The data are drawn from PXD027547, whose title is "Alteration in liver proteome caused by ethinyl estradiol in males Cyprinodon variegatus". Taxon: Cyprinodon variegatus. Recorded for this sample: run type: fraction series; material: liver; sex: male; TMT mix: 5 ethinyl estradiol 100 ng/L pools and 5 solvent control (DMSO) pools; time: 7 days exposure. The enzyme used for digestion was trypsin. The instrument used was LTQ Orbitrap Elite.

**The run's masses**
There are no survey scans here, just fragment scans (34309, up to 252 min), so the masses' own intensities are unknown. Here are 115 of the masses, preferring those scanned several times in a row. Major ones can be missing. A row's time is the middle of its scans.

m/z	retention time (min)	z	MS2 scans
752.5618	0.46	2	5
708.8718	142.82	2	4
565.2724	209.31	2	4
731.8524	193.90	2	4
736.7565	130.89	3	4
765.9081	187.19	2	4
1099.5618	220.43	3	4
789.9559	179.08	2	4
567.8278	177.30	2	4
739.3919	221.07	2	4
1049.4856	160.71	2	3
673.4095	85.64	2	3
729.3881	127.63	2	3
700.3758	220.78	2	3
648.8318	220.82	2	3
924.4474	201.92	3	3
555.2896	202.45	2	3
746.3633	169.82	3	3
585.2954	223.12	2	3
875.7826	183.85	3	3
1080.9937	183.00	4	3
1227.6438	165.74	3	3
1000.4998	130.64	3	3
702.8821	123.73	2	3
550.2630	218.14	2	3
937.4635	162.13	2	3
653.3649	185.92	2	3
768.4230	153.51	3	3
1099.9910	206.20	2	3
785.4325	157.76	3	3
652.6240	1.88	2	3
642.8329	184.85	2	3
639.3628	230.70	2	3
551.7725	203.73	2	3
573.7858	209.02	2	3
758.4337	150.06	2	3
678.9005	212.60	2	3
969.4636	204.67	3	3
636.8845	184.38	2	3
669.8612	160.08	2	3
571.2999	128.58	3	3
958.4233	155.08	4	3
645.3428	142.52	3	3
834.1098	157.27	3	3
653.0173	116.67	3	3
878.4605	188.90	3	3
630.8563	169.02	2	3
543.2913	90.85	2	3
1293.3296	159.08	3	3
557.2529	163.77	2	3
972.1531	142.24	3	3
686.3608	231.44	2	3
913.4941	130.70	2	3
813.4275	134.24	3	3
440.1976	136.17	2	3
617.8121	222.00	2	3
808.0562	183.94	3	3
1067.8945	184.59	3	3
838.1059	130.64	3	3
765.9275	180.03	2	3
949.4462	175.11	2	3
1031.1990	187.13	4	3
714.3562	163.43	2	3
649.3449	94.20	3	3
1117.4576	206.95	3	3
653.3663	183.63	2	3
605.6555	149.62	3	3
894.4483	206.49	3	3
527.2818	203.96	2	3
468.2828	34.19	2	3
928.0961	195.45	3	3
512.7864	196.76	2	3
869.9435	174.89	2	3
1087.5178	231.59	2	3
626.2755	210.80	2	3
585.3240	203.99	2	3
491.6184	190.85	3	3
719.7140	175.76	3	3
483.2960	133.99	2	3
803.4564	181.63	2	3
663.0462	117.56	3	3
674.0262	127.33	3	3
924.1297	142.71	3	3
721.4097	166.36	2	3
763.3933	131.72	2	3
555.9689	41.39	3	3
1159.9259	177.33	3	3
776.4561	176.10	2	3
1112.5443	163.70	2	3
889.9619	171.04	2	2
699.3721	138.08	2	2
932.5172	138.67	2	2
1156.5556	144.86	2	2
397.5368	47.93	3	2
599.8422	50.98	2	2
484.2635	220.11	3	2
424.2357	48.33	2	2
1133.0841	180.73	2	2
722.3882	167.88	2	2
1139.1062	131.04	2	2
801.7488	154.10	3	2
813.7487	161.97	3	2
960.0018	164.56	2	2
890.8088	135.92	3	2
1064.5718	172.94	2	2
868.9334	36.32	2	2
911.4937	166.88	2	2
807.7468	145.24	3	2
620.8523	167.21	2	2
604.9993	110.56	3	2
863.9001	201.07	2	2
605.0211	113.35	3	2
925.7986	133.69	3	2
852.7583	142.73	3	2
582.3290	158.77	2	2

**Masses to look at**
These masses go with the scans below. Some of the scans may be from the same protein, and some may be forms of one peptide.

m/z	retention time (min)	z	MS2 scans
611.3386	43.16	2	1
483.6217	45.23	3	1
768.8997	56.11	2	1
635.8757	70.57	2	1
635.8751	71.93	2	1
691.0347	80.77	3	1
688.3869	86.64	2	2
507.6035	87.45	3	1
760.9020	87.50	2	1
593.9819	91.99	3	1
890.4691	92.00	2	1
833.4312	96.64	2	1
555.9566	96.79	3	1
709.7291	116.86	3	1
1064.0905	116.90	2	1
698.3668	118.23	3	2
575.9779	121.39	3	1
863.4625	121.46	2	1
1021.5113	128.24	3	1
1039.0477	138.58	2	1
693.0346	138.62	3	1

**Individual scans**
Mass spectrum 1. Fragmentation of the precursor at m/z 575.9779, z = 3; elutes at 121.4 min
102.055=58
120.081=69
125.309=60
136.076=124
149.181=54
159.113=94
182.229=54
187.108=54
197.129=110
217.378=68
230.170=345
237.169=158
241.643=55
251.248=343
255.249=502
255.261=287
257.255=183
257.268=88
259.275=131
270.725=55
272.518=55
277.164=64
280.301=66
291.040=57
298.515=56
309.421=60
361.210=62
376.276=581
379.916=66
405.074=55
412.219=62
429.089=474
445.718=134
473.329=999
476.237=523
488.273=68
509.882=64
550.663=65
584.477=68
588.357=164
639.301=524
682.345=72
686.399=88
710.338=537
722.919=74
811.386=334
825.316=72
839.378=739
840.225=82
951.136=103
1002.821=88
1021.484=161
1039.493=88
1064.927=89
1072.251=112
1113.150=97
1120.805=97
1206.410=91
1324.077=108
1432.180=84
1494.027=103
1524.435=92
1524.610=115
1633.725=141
Ions assigned:
ion	m/z
y1 +K[TMT6plex]	376.276
y2 +P	473.329
y2^2+	237.169
y3 +D	588.357
b1 +[TMT6plex]-M	361.210
b2 +D	476.237
b3 +Y	639.301
b4 +A	710.338
b5 +E	839.378
b7 +IS	1039.493
b7-H2O	1021.484
a4	682.345
a5	811.386
internal SV-CO	159.113
internal SV	187.108
immonium E	102.055
immonium Y	136.076
tag ion	230.170
Proposed peptide: [TMT6plex]-MDYAEISVDPK[TMT6plex] [confident]
Source protein: Vigilin (A0A3Q2GMX5)

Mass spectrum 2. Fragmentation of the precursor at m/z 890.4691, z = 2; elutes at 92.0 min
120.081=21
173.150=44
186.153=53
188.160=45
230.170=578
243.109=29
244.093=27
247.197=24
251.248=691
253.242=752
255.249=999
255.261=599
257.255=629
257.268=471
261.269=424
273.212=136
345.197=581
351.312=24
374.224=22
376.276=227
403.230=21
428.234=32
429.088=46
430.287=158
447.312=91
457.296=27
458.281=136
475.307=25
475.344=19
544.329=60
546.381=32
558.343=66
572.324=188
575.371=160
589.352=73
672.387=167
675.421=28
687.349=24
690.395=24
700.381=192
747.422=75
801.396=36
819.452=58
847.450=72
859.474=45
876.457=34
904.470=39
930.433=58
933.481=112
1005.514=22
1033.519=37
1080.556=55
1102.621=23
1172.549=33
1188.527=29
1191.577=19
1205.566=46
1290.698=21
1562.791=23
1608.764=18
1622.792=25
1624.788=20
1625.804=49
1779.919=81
Ions assigned:
ion	m/z
y1 +K[TMT6plex]	376.276
y2 +A	447.312
y3 +Q	575.371
y4 +D	690.395
y5 +G	747.422
y6 +E	876.457
y7 +G	933.481
y8 +F	1080.556
b1 +[TMT6plex]-D	345.197
b2 +I	458.281
b3 +N	572.324
b4 +Q	700.381
b5 +F	847.450
b6 +G	904.470
b7 +E	1033.519
b9 +GD	1205.566
y3-NH3	558.343
y4-H2O	672.387
y9-NH3	1191.577
b9-NH3	1188.527
a2	430.287
a3	544.329
a5	819.452
a7	1005.514
prec	1779.919
internal GEG	244.093
immonium F	120.081
tag ion	230.170
Proposed peptide: [TMT6plex]-DINQFGEGDQAK[TMT6plex] [confident]
Source protein: Vigilin (A0A3Q2GMX5)

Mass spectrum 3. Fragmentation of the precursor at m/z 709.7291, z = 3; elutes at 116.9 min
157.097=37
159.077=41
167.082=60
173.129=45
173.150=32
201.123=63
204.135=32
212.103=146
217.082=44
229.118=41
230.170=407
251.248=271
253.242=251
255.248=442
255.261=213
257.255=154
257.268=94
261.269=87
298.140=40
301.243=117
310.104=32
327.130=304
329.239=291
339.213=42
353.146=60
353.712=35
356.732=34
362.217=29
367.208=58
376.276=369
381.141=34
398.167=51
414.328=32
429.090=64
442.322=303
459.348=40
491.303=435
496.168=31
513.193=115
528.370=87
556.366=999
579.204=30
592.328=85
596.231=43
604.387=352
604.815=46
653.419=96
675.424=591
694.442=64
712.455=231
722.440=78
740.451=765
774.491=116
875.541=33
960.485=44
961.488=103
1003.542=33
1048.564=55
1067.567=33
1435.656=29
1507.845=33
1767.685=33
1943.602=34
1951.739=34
Ions assigned:
ion	m/z
y1 +K[TMT6plex]	376.276
y2 +D	491.303
y3 +I	604.387
y4 +A	675.424
y5 +V	774.491
y6 +T	875.541
b1 +[TMT6plex]-V	329.239
b2 +L	442.322
b3 +N	556.366
b4 +P	653.419
b5 +S	740.451
b5-H2O	722.440
b8-H2O	1048.564
a1	301.243
a2	414.328
a3	528.370
a5	712.455
internal TV-CO	173.129
internal TV	201.123
internal NP	212.103
internal DT	217.082
internal ID	229.118
internal PND	327.130
internal PNDA	398.167
internal PNDAD	513.193
tag ion	230.170
Proposed peptide: [TMT6plex]-VLNPSPNDADTVAIDK[TMT6plex] [confident]
Source protein: Catechol-O-methyltransferase domain containing 1 (A0A3Q2DIW1)

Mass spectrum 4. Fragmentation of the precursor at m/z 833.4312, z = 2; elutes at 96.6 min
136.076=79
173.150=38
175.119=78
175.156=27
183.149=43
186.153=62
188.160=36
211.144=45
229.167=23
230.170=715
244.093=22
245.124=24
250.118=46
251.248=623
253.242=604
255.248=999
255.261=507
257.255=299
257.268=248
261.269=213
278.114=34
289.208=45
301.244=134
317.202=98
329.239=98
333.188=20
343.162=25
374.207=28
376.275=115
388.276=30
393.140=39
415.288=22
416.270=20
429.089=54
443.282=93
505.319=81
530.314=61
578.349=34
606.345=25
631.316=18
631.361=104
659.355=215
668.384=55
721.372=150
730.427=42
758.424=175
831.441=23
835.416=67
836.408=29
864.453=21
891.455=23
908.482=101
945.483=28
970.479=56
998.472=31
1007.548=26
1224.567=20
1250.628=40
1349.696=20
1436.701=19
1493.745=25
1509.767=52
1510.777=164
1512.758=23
Ions assigned:
ion	m/z
y1 +K[TMT6plex]	376.275
y2 +E	505.319
y3 +Y	668.384
y4 +Y	831.441
y5 +N	945.483
b1 +[TMT6plex]-V	329.239
b2 +N	443.282
b3 +Y	606.345
b4 +D	721.372
b5 +N	835.416
b6 +Y	998.472
a1	301.244
a2	415.288
a3	578.349
a6	970.479
immonium Y	136.076
tag ion	230.170
Proposed peptide: [TMT6plex]-VNYDNYYEK[TMT6plex] [probable]
Source protein: Catechol-O-methyltransferase domain containing 1 (A0A3Q2DIW1)
Another precursor seems to contribute: [TMT6plex]-SVNEVPIYTTASR, 2+, precursor 833.46. Ions: y1 175.119, y3 333.188, b2 416.270, b3 530.314, b4 659.355, b5 758.424, y8 908.482, y9 1007.548

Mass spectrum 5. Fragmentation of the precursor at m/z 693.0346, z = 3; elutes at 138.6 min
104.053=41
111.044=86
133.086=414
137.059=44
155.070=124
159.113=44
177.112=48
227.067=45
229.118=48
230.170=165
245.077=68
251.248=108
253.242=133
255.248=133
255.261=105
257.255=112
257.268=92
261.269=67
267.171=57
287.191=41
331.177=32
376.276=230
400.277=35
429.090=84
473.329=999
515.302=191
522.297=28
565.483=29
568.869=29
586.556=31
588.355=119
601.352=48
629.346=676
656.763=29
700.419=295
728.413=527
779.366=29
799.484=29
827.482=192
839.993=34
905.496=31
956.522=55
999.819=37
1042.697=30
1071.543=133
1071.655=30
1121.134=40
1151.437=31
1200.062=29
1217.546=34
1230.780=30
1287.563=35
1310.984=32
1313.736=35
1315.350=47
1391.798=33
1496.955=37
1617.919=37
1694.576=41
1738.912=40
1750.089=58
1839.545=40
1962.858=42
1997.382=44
Ions assigned:
ion	m/z
y1 +K[TMT6plex]	376.276
y2 +P	473.329
y3 +D	588.355
y6 +MSV	905.496
b1 +[TMT6plex]-G	287.191
b2 +L	400.277
b3 +D	515.302
b4 +N	629.346
b5 +V	728.413
b6 +V	827.482
b7 +E	956.522
b8 +D	1071.543
a4	601.352
a5	700.419
a6	799.484
internal ED-H2O	227.067
internal LD	229.118
internal ED	245.077
immonium M	104.053
tag ion	230.170
Proposed peptide: [TMT6plex]-GLDNVVEDTMSVDPK[TMT6plex] [confident]
Source protein: Vigilin (A0A3Q2GMX5)

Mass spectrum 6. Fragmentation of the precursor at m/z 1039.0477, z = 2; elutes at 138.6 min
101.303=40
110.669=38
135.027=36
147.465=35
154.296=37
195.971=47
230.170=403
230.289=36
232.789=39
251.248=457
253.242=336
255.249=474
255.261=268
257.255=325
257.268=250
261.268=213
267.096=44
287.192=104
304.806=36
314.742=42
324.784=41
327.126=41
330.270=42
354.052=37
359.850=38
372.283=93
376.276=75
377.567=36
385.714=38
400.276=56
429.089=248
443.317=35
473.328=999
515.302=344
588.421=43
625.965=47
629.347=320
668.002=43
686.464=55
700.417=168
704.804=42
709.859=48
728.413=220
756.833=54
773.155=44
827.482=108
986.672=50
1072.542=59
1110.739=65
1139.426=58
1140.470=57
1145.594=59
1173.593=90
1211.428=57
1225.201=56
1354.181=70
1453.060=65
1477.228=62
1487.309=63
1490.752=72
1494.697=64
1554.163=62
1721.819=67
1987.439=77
Same neutral mass as scan 5, in a different charge state and at about the same time. The peaks in common include scan 5's b1, b2, b3, b4, b5, b6, y1 and y2.
Ions assigned:
ion	m/z
y1 +K[TMT6plex]	376.276
y2 +P	473.328
b1 +[TMT6plex]-G	287.192
b2 +L	400.276
b3 +D	515.302
b4 +N	629.347
b5 +V	728.413
b6 +V	827.482
a2	372.283
a5	700.417
tag ion	230.170
Proposed peptide: [TMT6plex]-GLDNVVEDTMSVDPK[TMT6plex] [confident]
Source protein: Vigilin (A0A3Q2GMX5)

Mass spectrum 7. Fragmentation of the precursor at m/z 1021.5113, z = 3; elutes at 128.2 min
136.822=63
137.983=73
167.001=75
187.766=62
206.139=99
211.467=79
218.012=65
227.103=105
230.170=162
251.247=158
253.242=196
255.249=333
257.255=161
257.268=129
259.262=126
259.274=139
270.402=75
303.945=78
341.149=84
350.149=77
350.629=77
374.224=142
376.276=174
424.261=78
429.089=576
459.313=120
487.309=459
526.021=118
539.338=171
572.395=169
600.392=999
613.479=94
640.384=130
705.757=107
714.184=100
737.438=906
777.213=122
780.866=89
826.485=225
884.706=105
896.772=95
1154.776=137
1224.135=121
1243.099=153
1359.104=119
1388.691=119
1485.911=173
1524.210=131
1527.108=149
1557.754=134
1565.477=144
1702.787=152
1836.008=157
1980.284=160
Ions assigned:
ion	m/z
y1 +K[TMT6plex]	376.276
y2 +Y	539.338
y3 +T	640.384
y4 +P	737.438
b2 +[TMT6plex]-SG	374.224
b3 +L	487.309
b4 +L	600.392
b6 +PE	826.485
a3	459.313
a4	572.395
tag ion	230.170
Proposed peptide: [TMT6plex]-SGLLPEQSGAAGGPSGEDEEDLPTYK[TMT6plex] [probable]
Source protein: Vigilin (A0A3Q2GMX5)

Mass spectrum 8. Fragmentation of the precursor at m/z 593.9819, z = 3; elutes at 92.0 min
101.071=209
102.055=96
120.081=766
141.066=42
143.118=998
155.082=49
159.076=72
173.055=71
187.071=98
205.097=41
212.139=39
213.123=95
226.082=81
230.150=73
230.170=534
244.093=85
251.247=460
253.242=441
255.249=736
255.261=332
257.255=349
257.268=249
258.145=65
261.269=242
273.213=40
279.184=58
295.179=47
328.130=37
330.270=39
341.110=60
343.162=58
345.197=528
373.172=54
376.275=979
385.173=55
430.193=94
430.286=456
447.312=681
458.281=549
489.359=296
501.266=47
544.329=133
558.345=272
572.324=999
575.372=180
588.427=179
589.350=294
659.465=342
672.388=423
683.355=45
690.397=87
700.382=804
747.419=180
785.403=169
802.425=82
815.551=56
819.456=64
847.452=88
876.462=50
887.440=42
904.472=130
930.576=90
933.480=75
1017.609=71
The same neutral mass as scan 2, at another charge and at about the same time. Shared peaks include that scan's b6, y1, y2, y3, y4, y5, y6 and y7.
Ions assigned:
ion	m/z
y1 +K[TMT6plex]	376.275
y2 +A	447.312
y3 +Q	575.372
y4 +D	690.397
y5 +G	747.419
y6 +E	876.462
y7 +G	933.480
b1 +[TMT6plex]-D	345.197
b2 +I	458.281
b3 +N	572.324
b4 +Q	700.382
b5 +F	847.452
b6 +G	904.472
y3-NH3	558.345
y4-H2O	672.388
b4-NH3	683.355
b6-NH3	887.440
a2	430.286
a3	544.329
a5	819.456
internal GE-CO	159.076
internal GD	173.055
internal GE	187.071
internal FG	205.097
internal DQ	244.093
immonium Q	101.071
immonium E	102.055
immonium F	120.081
tag ion	230.170
Proposed peptide: [TMT6plex]-DINQFGEGDQAK[TMT6plex] [confident]
Source protein: Vigilin (A0A3Q2GMX5)

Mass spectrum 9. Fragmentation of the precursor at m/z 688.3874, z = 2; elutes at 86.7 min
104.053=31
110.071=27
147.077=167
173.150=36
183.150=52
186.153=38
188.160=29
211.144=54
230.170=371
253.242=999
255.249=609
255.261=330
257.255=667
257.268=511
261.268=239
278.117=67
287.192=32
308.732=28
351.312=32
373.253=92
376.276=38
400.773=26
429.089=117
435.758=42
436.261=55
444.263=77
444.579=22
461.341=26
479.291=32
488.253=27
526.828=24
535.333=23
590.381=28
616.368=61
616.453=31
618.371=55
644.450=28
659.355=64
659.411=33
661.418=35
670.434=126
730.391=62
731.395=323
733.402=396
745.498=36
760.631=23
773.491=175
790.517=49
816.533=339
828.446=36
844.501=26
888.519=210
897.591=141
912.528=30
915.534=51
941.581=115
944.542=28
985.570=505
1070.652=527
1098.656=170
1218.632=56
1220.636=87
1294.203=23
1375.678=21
Ions assigned:
ion	m/z
y1 +Q	147.077
y2 +M	278.117
y4 +PL	488.253
b1 +[TMT6plex]-G	287.192
b2 +K[TMT6plex]	644.450
b3 +E	773.491
b4 +D	888.519
b5 +P	985.570
b6 +L	1098.656
b4-H2O^2+	435.758
a2	616.453
a3	745.498
immonium M	104.053
tag ion	230.170
Proposed peptide: [TMT6plex]-GK[TMT6plex]EDPLMQ [confident]
Source protein: Catechol-O-methyltransferase domain containing 1 (A0A3Q2DIW1)

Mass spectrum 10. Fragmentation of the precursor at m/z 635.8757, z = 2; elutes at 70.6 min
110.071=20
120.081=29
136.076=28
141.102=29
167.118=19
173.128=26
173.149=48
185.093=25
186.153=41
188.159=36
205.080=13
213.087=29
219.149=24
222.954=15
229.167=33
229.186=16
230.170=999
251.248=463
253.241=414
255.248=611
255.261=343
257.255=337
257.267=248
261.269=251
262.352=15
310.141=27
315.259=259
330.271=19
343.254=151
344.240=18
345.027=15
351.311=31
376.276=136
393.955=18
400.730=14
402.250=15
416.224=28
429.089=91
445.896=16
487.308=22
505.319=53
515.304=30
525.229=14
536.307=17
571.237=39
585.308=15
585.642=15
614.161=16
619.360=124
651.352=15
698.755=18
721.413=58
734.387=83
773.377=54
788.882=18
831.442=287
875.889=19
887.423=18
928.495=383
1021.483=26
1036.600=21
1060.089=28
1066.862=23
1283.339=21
Ions assigned:
ion	m/z
y1 +K[TMT6plex]	376.276
y2 +E	505.319
y3 +N	619.360
y4 +D	734.387
y5 +P	831.442
y5^2+	416.224
y6 +P	928.495
b1 +[TMT6plex]-I	343.254
y2-H2O	487.308
a1	315.259
internal PPD	310.141
tag ion	230.170
Proposed peptide: [TMT6plex]-IPPDNEK[TMT6plex] [probable]
Source protein: Vigilin (A0A3Q2GMX5)

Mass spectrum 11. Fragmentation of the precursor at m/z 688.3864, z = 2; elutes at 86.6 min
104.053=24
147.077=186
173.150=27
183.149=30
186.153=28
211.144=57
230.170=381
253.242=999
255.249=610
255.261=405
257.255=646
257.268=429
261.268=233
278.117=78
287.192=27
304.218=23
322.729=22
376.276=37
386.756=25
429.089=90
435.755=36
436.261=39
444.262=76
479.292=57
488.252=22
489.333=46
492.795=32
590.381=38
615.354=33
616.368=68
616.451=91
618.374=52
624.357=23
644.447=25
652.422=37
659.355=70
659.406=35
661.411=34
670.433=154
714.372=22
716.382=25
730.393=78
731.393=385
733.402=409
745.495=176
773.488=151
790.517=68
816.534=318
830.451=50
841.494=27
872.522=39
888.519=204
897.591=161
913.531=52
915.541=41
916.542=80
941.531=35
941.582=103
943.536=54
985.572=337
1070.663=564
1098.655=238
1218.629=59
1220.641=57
Same precursor as scan 9 and at about the same time. Recurring here: scan 9's b2, b3, b4, b5, b6, y1, y2 and y4.
Ions assigned:
ion	m/z
y1 +Q	147.077
y2 +M	278.117
y4 +PL	488.252
b1 +[TMT6plex]-G	287.192
b2 +K[TMT6plex]	644.447
b3 +E	773.488
b4 +D	888.519
b5 +P	985.572
b6 +L	1098.655
b7^2+ +M	615.354
b4-H2O^2+	435.755
a2	616.451
a3	745.495
a6	1070.663
immonium M	104.053
tag ion	230.170
b4-H2O^2+ isotope	436.261
Proposed peptide: [TMT6plex]-GK[TMT6plex]EDPLMQ [confident]
Source protein: Catechol-O-methyltransferase domain containing 1 (A0A3Q2DIW1)

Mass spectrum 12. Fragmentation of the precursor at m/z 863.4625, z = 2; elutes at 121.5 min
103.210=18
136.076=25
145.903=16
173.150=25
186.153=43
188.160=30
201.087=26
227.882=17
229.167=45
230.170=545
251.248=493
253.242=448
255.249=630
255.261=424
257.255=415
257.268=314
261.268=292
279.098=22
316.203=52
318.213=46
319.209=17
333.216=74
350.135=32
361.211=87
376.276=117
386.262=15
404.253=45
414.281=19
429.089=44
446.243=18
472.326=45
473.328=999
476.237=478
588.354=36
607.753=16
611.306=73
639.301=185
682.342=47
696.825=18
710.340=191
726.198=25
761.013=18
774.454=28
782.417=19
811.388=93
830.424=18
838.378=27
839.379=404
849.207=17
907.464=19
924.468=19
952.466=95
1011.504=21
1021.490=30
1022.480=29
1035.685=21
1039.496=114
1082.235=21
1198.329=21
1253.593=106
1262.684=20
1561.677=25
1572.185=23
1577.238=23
Same neutral mass as scan 1, at another charge and at about the same time. The peaks in common include scan 1's b2, b3, b4, b5, b7, y1, y2 and y3.
Ions assigned:
ion	m/z
y1 +K[TMT6plex]	376.276
y2 +P	473.328
y3 +D	588.354
y5 +SV	774.454
b1 +[TMT6plex]-M	361.211
b2 +D	476.237
b3 +Y	639.301
b4 +A	710.340
b5 +E	839.379
b6 +I	952.466
b7 +S	1039.496
b9 +VD	1253.593
b7-H2O	1021.490
a1	333.216
a3	611.306
a4	682.342
a5	811.388
a6	924.468
a7	1011.504
internal DYA	350.135
immonium Y	136.076
tag ion	230.170
Proposed peptide: [TMT6plex]-MDYAEISVDPK[TMT6plex] [confident]
Source protein: Vigilin (A0A3Q2GMX5)

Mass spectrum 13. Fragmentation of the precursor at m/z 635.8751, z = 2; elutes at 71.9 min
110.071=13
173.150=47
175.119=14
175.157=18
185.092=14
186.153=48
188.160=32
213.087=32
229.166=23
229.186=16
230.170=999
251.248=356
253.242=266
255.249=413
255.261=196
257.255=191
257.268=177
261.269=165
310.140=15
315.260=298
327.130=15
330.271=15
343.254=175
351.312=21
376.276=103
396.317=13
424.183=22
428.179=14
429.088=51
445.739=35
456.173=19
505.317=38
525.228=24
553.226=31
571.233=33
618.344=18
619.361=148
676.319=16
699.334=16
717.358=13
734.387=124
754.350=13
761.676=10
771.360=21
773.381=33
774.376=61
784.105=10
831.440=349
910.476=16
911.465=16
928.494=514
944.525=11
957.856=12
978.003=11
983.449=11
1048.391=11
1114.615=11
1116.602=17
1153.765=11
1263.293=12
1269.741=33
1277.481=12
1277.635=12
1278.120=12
The same precursor as scan 10. Recurring here: that scan's b1, y1, y2, y3, y4, y5 and y6.
Ions assigned:
ion	m/z
y1 +K[TMT6plex]	376.276
y2 +E	505.317
y3 +N	619.361
y4 +D	734.387
y5 +P	831.440
y6 +P	928.494
b1 +[TMT6plex]-I	343.254
y4-NH3	717.358
y6-H2O	910.476
y6-NH3	911.465
a1	315.260
internal PPD	310.140
internal PDN	327.130
internal PPDN	424.183
internal PDNE	456.173
internal PPDNE	553.226
tag ion	230.170
Proposed peptide: [TMT6plex]-IPPDNEK[TMT6plex] [probable]
Source protein: Vigilin (A0A3Q2GMX5)

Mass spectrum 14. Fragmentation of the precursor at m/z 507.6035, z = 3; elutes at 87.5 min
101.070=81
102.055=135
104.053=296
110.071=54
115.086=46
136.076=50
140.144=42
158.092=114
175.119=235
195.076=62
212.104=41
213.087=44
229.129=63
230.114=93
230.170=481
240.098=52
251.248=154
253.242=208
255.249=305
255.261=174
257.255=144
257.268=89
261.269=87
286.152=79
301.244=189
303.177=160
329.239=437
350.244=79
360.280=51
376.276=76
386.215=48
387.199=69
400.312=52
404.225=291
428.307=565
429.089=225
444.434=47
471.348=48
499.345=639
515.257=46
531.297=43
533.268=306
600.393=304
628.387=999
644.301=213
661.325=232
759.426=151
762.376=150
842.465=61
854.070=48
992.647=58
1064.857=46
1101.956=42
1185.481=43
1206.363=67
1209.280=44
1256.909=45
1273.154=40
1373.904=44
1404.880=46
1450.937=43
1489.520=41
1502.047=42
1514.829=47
Ions assigned:
ion	m/z
y1 +R	175.119
y3 +GA	303.177
y4 +T	404.225
y5 +E	533.268
y6 +Q	661.325
y7 +T	762.376
b1 +[TMT6plex]-V	329.239
b2 +V	428.307
b3 +A	499.345
b4 +E	628.387
b5 +M	759.426
y1-NH3	158.092
y2-NH3	229.129
y3-NH3	286.152
y4-H2O	386.215
y4-NH3	387.199
y5-H2O	515.257
y6-NH3	644.301
b6-H2O	842.465
a1	301.244
a2	400.312
a3	471.348
a4	600.393
internal TQ-H2O	212.104
internal TQ	230.114
immonium Q	101.070
immonium E	102.055
immonium M	104.053
tag ion	230.170
Proposed peptide: [TMT6plex]-VVAEMTQETGAR [confident]
Source protein: Vigilin (A0A3Q2GMX5)

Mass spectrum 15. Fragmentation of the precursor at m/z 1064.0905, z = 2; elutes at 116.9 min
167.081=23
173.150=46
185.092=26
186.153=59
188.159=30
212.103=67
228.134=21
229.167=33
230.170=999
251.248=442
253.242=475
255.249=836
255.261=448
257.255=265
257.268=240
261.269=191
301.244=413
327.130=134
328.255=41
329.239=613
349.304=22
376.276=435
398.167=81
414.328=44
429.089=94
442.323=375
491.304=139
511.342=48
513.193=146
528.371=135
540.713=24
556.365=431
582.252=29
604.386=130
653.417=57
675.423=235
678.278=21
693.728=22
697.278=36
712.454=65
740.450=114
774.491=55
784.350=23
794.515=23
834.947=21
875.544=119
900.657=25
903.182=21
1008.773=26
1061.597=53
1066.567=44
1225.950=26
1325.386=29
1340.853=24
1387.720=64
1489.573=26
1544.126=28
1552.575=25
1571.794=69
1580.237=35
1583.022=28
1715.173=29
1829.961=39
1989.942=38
Same neutral mass as scan 3, at another charge and at about the same time. Recurring here: scan 3's b4, b5, y1, y2, y3, y4, y5 and y6.
Ions assigned:
ion	m/z
y1 +K[TMT6plex]	376.276
y2 +D	491.304
y3 +I	604.386
y4 +A	675.423
y5 +V	774.491
y6 +T	875.544
y8 +AD	1061.597
y11 +PND	1387.720
b1 +[TMT6plex]-V	329.239
b2 +L	442.323
b3 +N	556.365
b4 +P	653.417
b5 +S	740.450
b8 +PND	1066.567
a1	301.244
a2	414.328
a3	528.371
a5	712.454
internal PND	327.130
internal PNDA	398.167
internal PNDAD	513.193
internal PSPNDA	582.252
tag ion	230.170
Proposed peptide: [TMT6plex]-VLNPSPNDADTVAIDK[TMT6plex] [confident]
Source protein: Catechol-O-methyltransferase domain containing 1 (A0A3Q2DIW1)

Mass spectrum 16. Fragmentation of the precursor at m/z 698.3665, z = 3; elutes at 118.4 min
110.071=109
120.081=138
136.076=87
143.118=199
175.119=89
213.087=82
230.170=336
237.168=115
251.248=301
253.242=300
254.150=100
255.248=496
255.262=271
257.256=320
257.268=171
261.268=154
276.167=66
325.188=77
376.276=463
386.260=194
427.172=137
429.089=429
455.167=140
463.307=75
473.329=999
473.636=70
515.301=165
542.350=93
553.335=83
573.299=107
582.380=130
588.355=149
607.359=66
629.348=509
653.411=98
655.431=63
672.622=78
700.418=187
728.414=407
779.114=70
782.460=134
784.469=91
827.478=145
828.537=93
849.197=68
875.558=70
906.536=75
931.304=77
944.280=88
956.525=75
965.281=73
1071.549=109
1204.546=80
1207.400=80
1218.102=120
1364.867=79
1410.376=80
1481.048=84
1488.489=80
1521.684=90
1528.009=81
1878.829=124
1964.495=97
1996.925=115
Compared with scan 5, this peptide measures about 16.00 Da heavier. Recurring here: that scan's b4, b5, b6, b7, b8, y1, y2 and y3.
Ions assigned:
ion	m/z
y1 +K[TMT6plex]	376.276
y2 +P	473.329
y2^2+	237.168
y3 +D	588.355
b3 +[TMT6plex]-GLD	515.301
b4 +N	629.348
b5 +V	728.414
b6 +V	827.478
b7 +E	956.525
b8 +D	1071.549
a5	700.418
tag ion	230.170
Proposed peptide: [TMT6plex]-GLDNVVEDTM[Oxidation]SVDPK[TMT6plex] [confident]
Source protein: Vigilin (A0A3Q2GMX5)

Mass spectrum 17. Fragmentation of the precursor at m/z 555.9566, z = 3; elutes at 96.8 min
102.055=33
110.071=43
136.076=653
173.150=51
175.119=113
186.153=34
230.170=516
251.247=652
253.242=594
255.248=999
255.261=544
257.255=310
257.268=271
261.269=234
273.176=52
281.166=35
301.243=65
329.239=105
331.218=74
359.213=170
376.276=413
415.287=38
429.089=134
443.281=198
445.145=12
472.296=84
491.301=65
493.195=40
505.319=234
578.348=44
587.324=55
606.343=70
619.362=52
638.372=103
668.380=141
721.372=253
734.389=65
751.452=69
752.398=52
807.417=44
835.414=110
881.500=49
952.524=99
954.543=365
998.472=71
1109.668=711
The same neutral mass as scan 4, in a different charge state and at about the same time. The peaks in common include that scan's b2, b3, b4, b5, b6, y1, y2 and y3.
Ions assigned:
ion	m/z
y1 +K[TMT6plex]	376.276
y2 +E	505.319
y3 +Y	668.380
b1 +[TMT6plex]-V	329.239
b2 +N	443.281
b3 +Y	606.343
b4 +D	721.372
b5 +N	835.414
b6 +Y	998.472
a1	301.243
a2	415.287
a3	578.348
a5	807.417
immonium E	102.055
immonium Y	136.076
tag ion	230.170
Proposed peptide: [TMT6plex]-VNYDNYYEK[TMT6plex] [confident]
Source protein: Catechol-O-methyltransferase domain containing 1 (A0A3Q2DIW1)

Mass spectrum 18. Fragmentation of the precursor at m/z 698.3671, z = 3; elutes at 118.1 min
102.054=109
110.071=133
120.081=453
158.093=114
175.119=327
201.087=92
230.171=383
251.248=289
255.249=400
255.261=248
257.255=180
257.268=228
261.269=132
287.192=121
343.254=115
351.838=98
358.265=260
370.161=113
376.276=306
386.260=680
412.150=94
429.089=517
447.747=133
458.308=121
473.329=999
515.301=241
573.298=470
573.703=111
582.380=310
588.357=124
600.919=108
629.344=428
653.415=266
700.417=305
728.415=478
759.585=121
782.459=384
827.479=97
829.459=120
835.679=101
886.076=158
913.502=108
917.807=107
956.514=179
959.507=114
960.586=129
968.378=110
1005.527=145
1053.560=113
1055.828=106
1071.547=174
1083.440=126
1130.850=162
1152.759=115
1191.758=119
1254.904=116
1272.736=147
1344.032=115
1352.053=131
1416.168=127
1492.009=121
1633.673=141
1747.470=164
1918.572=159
The same precursor as scan 16 and at about the same time. The peaks in common include that scan's b4, b5, b6, b7, b8, y1, y2 and y3.
Ions assigned:
ion	m/z
y1 +K[TMT6plex]	376.276
y2 +P	473.329
y3 +D	588.357
b1 +[TMT6plex]-G	287.192
b3 +LD	515.301
b4 +N	629.344
b5 +V	728.415
b6 +V	827.479
b7 +E	956.514
b8 +D	1071.547
y1-H2O	358.265
a5	700.417
immonium E	102.054
tag ion	230.171
Proposed peptide: [TMT6plex]-GLDNVVEDTM[Oxidation]SVDPK[TMT6plex] [confident]
Source protein: Vigilin (A0A3Q2GMX5)

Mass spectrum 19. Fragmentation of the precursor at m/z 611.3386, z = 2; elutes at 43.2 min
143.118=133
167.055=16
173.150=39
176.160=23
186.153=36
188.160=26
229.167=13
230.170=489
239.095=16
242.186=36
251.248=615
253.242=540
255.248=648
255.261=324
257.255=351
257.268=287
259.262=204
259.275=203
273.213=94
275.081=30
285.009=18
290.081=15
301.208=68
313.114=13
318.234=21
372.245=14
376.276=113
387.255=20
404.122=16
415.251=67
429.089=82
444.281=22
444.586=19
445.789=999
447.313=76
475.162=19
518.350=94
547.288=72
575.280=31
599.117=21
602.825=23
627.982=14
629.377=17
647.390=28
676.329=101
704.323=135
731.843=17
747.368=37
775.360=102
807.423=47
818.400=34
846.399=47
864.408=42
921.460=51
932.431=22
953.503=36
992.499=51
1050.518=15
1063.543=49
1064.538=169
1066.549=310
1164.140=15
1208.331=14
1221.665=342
Ions assigned:
ion	m/z
y1 +K[TMT6plex]	376.276
y2 +A	447.313
y3 +A	518.350
y4 +E	647.390
y5 +C[Carbamidomethyl]	807.423
y6 +N	921.460
b1 +[TMT6plex]-A	301.208
b2 +N	415.251
b3 +C[Carbamidomethyl]	575.280
b4 +E	704.323
b5 +A	775.360
b6 +A	846.399
y4-H2O	629.377
a1	273.213
a2	387.255
a3	547.288
a4	676.329
a5	747.368
a6	818.400
prec-NH3^2+	602.825
prec	1221.665
tag ion	230.170
Proposed peptide: [TMT6plex]-ANC[Carbamidomethyl]EAAK[TMT6plex] [probable]
Source protein: Vigilin (A0A3Q2GMX5)

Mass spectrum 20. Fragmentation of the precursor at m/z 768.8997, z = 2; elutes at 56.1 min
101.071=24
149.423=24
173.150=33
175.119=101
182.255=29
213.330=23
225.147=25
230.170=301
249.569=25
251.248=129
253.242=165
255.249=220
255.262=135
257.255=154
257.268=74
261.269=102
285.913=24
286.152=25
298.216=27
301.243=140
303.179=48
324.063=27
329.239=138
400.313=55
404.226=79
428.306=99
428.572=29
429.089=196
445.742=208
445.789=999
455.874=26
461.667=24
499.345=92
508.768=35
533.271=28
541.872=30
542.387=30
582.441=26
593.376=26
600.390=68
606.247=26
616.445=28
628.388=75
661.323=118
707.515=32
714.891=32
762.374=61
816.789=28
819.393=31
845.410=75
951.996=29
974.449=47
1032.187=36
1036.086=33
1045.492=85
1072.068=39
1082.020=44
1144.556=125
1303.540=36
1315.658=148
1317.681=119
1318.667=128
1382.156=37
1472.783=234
Compared with scan 14, this peptide measures about 16.00 Da heavier. Recurring here: scan 14's b3, b4, y1, y3, y4, y5, y6 and y7.
Ions assigned:
ion	m/z
y1 +R	175.119
y3 +GA	303.179
y4 +T	404.226
y5 +E	533.271
y6 +Q	661.323
y7 +T	762.374
b1 +[TMT6plex]-V	329.239
b2 +V	428.306
b3 +A	499.345
b4 +E	628.388
y3-NH3	286.152
y8-CH4SO	845.410
y9-CH4SO	974.449
y10-CH4SO	1045.492
y11-CH4SO	1144.556
a1	301.243
a2	400.313
a4	600.390
immonium Q	101.071
tag ion	230.170
Proposed peptide: [TMT6plex]-VVAEM[Oxidation]TQETGAR [confident]
Source protein: Vigilin (A0A3Q2GMX5)

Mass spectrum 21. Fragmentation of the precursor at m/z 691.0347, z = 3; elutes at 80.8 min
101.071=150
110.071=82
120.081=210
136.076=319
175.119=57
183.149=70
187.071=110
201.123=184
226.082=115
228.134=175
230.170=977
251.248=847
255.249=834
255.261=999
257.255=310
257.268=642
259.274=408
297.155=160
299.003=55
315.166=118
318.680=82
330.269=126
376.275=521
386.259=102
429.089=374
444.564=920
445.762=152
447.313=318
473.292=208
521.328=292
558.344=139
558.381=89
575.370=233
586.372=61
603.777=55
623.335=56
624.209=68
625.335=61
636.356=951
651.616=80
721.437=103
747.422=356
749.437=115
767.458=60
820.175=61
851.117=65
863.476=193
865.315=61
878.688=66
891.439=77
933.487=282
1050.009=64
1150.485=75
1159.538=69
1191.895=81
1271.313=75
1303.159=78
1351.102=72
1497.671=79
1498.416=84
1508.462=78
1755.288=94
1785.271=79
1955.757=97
Compared with scan 8, this peptide measures about 291.16 Da heavier. Recurring here: scan 8's y1, y2, y3, y5 and y7. Moved by the same mass: that scan's b1 to 636.356 (b3 here), b2 to 749.437 (b4 here), b3 to 863.476 (b5 here).
Ions assigned:
ion	m/z
y1 +K[TMT6plex]	376.275
y2 +A	447.313
y3 +Q	575.370
y5 +GD	747.422
y7 +GE	933.487
b2 +YK[TMT6plex]	521.328
b3 +D	636.356
b3^2+	318.680
b4 +I	749.437
b5 +N	863.476
y3-NH3	558.344
internal K[TMT6plex]DI	586.372
immonium Q	101.071
immonium F	120.081
immonium Y	136.076
tag ion	230.170
Proposed peptide: YK[TMT6plex]DINQFGEGDQAK[TMT6plex] [confident]
Source protein: Vigilin (A0A3Q2GMX5)

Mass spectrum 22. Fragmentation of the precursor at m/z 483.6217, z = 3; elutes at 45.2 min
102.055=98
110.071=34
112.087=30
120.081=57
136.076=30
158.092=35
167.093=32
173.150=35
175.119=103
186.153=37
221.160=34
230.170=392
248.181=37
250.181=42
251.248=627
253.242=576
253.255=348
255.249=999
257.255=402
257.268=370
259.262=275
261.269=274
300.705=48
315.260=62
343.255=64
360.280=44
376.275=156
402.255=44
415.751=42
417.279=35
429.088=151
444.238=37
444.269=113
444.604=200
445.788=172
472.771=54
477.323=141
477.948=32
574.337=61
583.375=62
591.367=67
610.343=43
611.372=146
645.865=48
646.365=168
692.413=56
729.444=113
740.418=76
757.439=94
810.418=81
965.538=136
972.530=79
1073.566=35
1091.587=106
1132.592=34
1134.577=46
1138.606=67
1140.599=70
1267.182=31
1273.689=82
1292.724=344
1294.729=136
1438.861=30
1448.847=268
Ions assigned:
ion	m/z
y1 +K[TMT6plex]	376.275
y2 +T	477.323
y3 +N	591.367
y4 +T	692.413
b1 +[TMT6plex]-I	343.255
b2^2+ +R	250.181
b4 +EE	757.439
b6 +TN	972.530
y3-NH3	574.337
b3-NH3	611.372
b4-NH3	740.418
a1	315.260
a4	729.444
prec-NH3^3+	477.948
prec	1448.847
immonium E	102.055
immonium R-NH3	112.087
tag ion	230.170
Proposed peptide: [TMT6plex]-IREETNTK[TMT6plex] [probable]
Source protein: Vigilin (A0A3Q2GMX5)

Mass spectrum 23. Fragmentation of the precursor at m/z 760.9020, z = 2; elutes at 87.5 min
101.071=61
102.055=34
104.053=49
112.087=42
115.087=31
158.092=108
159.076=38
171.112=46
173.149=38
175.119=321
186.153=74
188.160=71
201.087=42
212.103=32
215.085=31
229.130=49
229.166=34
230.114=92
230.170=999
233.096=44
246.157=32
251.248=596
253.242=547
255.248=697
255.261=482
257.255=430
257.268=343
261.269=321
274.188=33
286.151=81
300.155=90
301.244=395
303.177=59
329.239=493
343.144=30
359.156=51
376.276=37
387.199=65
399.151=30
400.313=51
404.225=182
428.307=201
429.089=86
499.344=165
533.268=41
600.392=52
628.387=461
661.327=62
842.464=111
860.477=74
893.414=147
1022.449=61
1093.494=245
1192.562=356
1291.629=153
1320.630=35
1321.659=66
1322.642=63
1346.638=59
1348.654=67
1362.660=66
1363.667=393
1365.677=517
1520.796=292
Same neutral mass as scan 14, at another charge and at about the same time. The peaks in common include that scan's b2, b3, b4, y1, y3, y4, y5 and y6.
Ions assigned:
ion	m/z
y1 +R	175.119
y2 +A	246.157
y3 +G	303.177
y4 +T	404.225
y5 +E	533.268
y6 +Q	661.327
y8 +MT	893.414
y9 +E	1022.449
y10 +A	1093.494
y11 +V	1192.562
b1 +[TMT6plex]-V	329.239
b2 +V	428.307
b3 +A	499.344
b4 +E	628.387
b6 +MT	860.477
y1-NH3	158.092
y2-NH3	229.130
y3-NH3	286.151
y4-NH3	387.199
b6-H2O	842.464
a1	301.244
a2	400.313
a4	600.392
prec	1520.796
internal TGA-H2O	212.103
internal TGA	230.114
internal VAE	300.155
internal TQE	359.156
immonium Q	101.071
immonium E	102.055
immonium M	104.053
immonium R-NH3	112.087
tag ion	230.170
Proposed peptide: [TMT6plex]-VVAEMTQETGAR [confident]
Source protein: Vigilin (A0A3Q2GMX5)

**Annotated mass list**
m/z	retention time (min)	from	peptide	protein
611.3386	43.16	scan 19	[TMT6plex]-ANC[Carbamidomethyl]EAAK[TMT6plex]	Vigilin (A0A3Q2GMX5)
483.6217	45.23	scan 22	[TMT6plex]-IREETNTK[TMT6plex]	Vigilin (A0A3Q2GMX5)
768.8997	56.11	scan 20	[TMT6plex]-VVAEM[Oxidation]TQETGAR	Vigilin (A0A3Q2GMX5)
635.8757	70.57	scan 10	[TMT6plex]-IPPDNEK[TMT6plex]	Vigilin (A0A3Q2GMX5)
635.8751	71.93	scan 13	[TMT6plex]-IPPDNEK[TMT6plex]	Vigilin (A0A3Q2GMX5)
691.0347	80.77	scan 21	YK[TMT6plex]DINQFGEGDQAK[TMT6plex]	Vigilin (A0A3Q2GMX5)
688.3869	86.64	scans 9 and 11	[TMT6plex]-GK[TMT6plex]EDPLMQ	Catechol-O-methyltransferase domain containing 1 (A0A3Q2DIW1)
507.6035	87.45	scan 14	[TMT6plex]-VVAEMTQETGAR	Vigilin (A0A3Q2GMX5)
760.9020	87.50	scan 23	[TMT6plex]-VVAEMTQETGAR	Vigilin (A0A3Q2GMX5)
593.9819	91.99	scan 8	[TMT6plex]-DINQFGEGDQAK[TMT6plex]	Vigilin (A0A3Q2GMX5)
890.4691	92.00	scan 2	[TMT6plex]-DINQFGEGDQAK[TMT6plex]	Vigilin (A0A3Q2GMX5)
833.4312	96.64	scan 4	[TMT6plex]-VNYDNYYEK[TMT6plex]	Catechol-O-methyltransferase domain containing 1 (A0A3Q2DIW1)
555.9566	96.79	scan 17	[TMT6plex]-VNYDNYYEK[TMT6plex]	Catechol-O-methyltransferase domain containing 1 (A0A3Q2DIW1)
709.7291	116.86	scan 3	[TMT6plex]-VLNPSPNDADTVAIDK[TMT6plex]	Catechol-O-methyltransferase domain containing 1 (A0A3Q2DIW1)
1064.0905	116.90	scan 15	[TMT6plex]-VLNPSPNDADTVAIDK[TMT6plex]	Catechol-O-methyltransferase domain containing 1 (A0A3Q2DIW1)
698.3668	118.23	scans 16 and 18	[TMT6plex]-GLDNVVEDTM[Oxidation]SVDPK[TMT6plex]	Vigilin (A0A3Q2GMX5)
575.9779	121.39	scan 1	[TMT6plex]-MDYAEISVDPK[TMT6plex]	Vigilin (A0A3Q2GMX5)
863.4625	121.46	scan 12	[TMT6plex]-MDYAEISVDPK[TMT6plex]	Vigilin (A0A3Q2GMX5)
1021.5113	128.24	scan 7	[TMT6plex]-SGLLPEQSGAAGGPSGEDEEDLPTYK[TMT6plex]	Vigilin (A0A3Q2GMX5)
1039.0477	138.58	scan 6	[TMT6plex]-GLDNVVEDTMSVDPK[TMT6plex]	Vigilin (A0A3Q2GMX5)
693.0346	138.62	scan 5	[TMT6plex]-GLDNVVEDTMSVDPK[TMT6plex]	Vigilin (A0A3Q2GMX5)

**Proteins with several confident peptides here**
- Scans 1, 2, 5, 6, 7, 8, 10, 12, 13, 14, 16, 18, 19, 20, 21, 22 and 23: 9 peptides of Vigilin (A0A3Q2GMX5). These scans cover residues 17-42, 90-103, 245-256, 436-446, 472-478, 608-615, 635-641 and 797-811 of its 1270 residues.
- Scans 3, 4, 9, 11, 15 and 17: 3 peptides of Catechol-O-methyltransferase domain containing 1 (A0A3Q2DIW1). These scans cover residues 44-51, 184-192 and 214-229 of its 257 residues.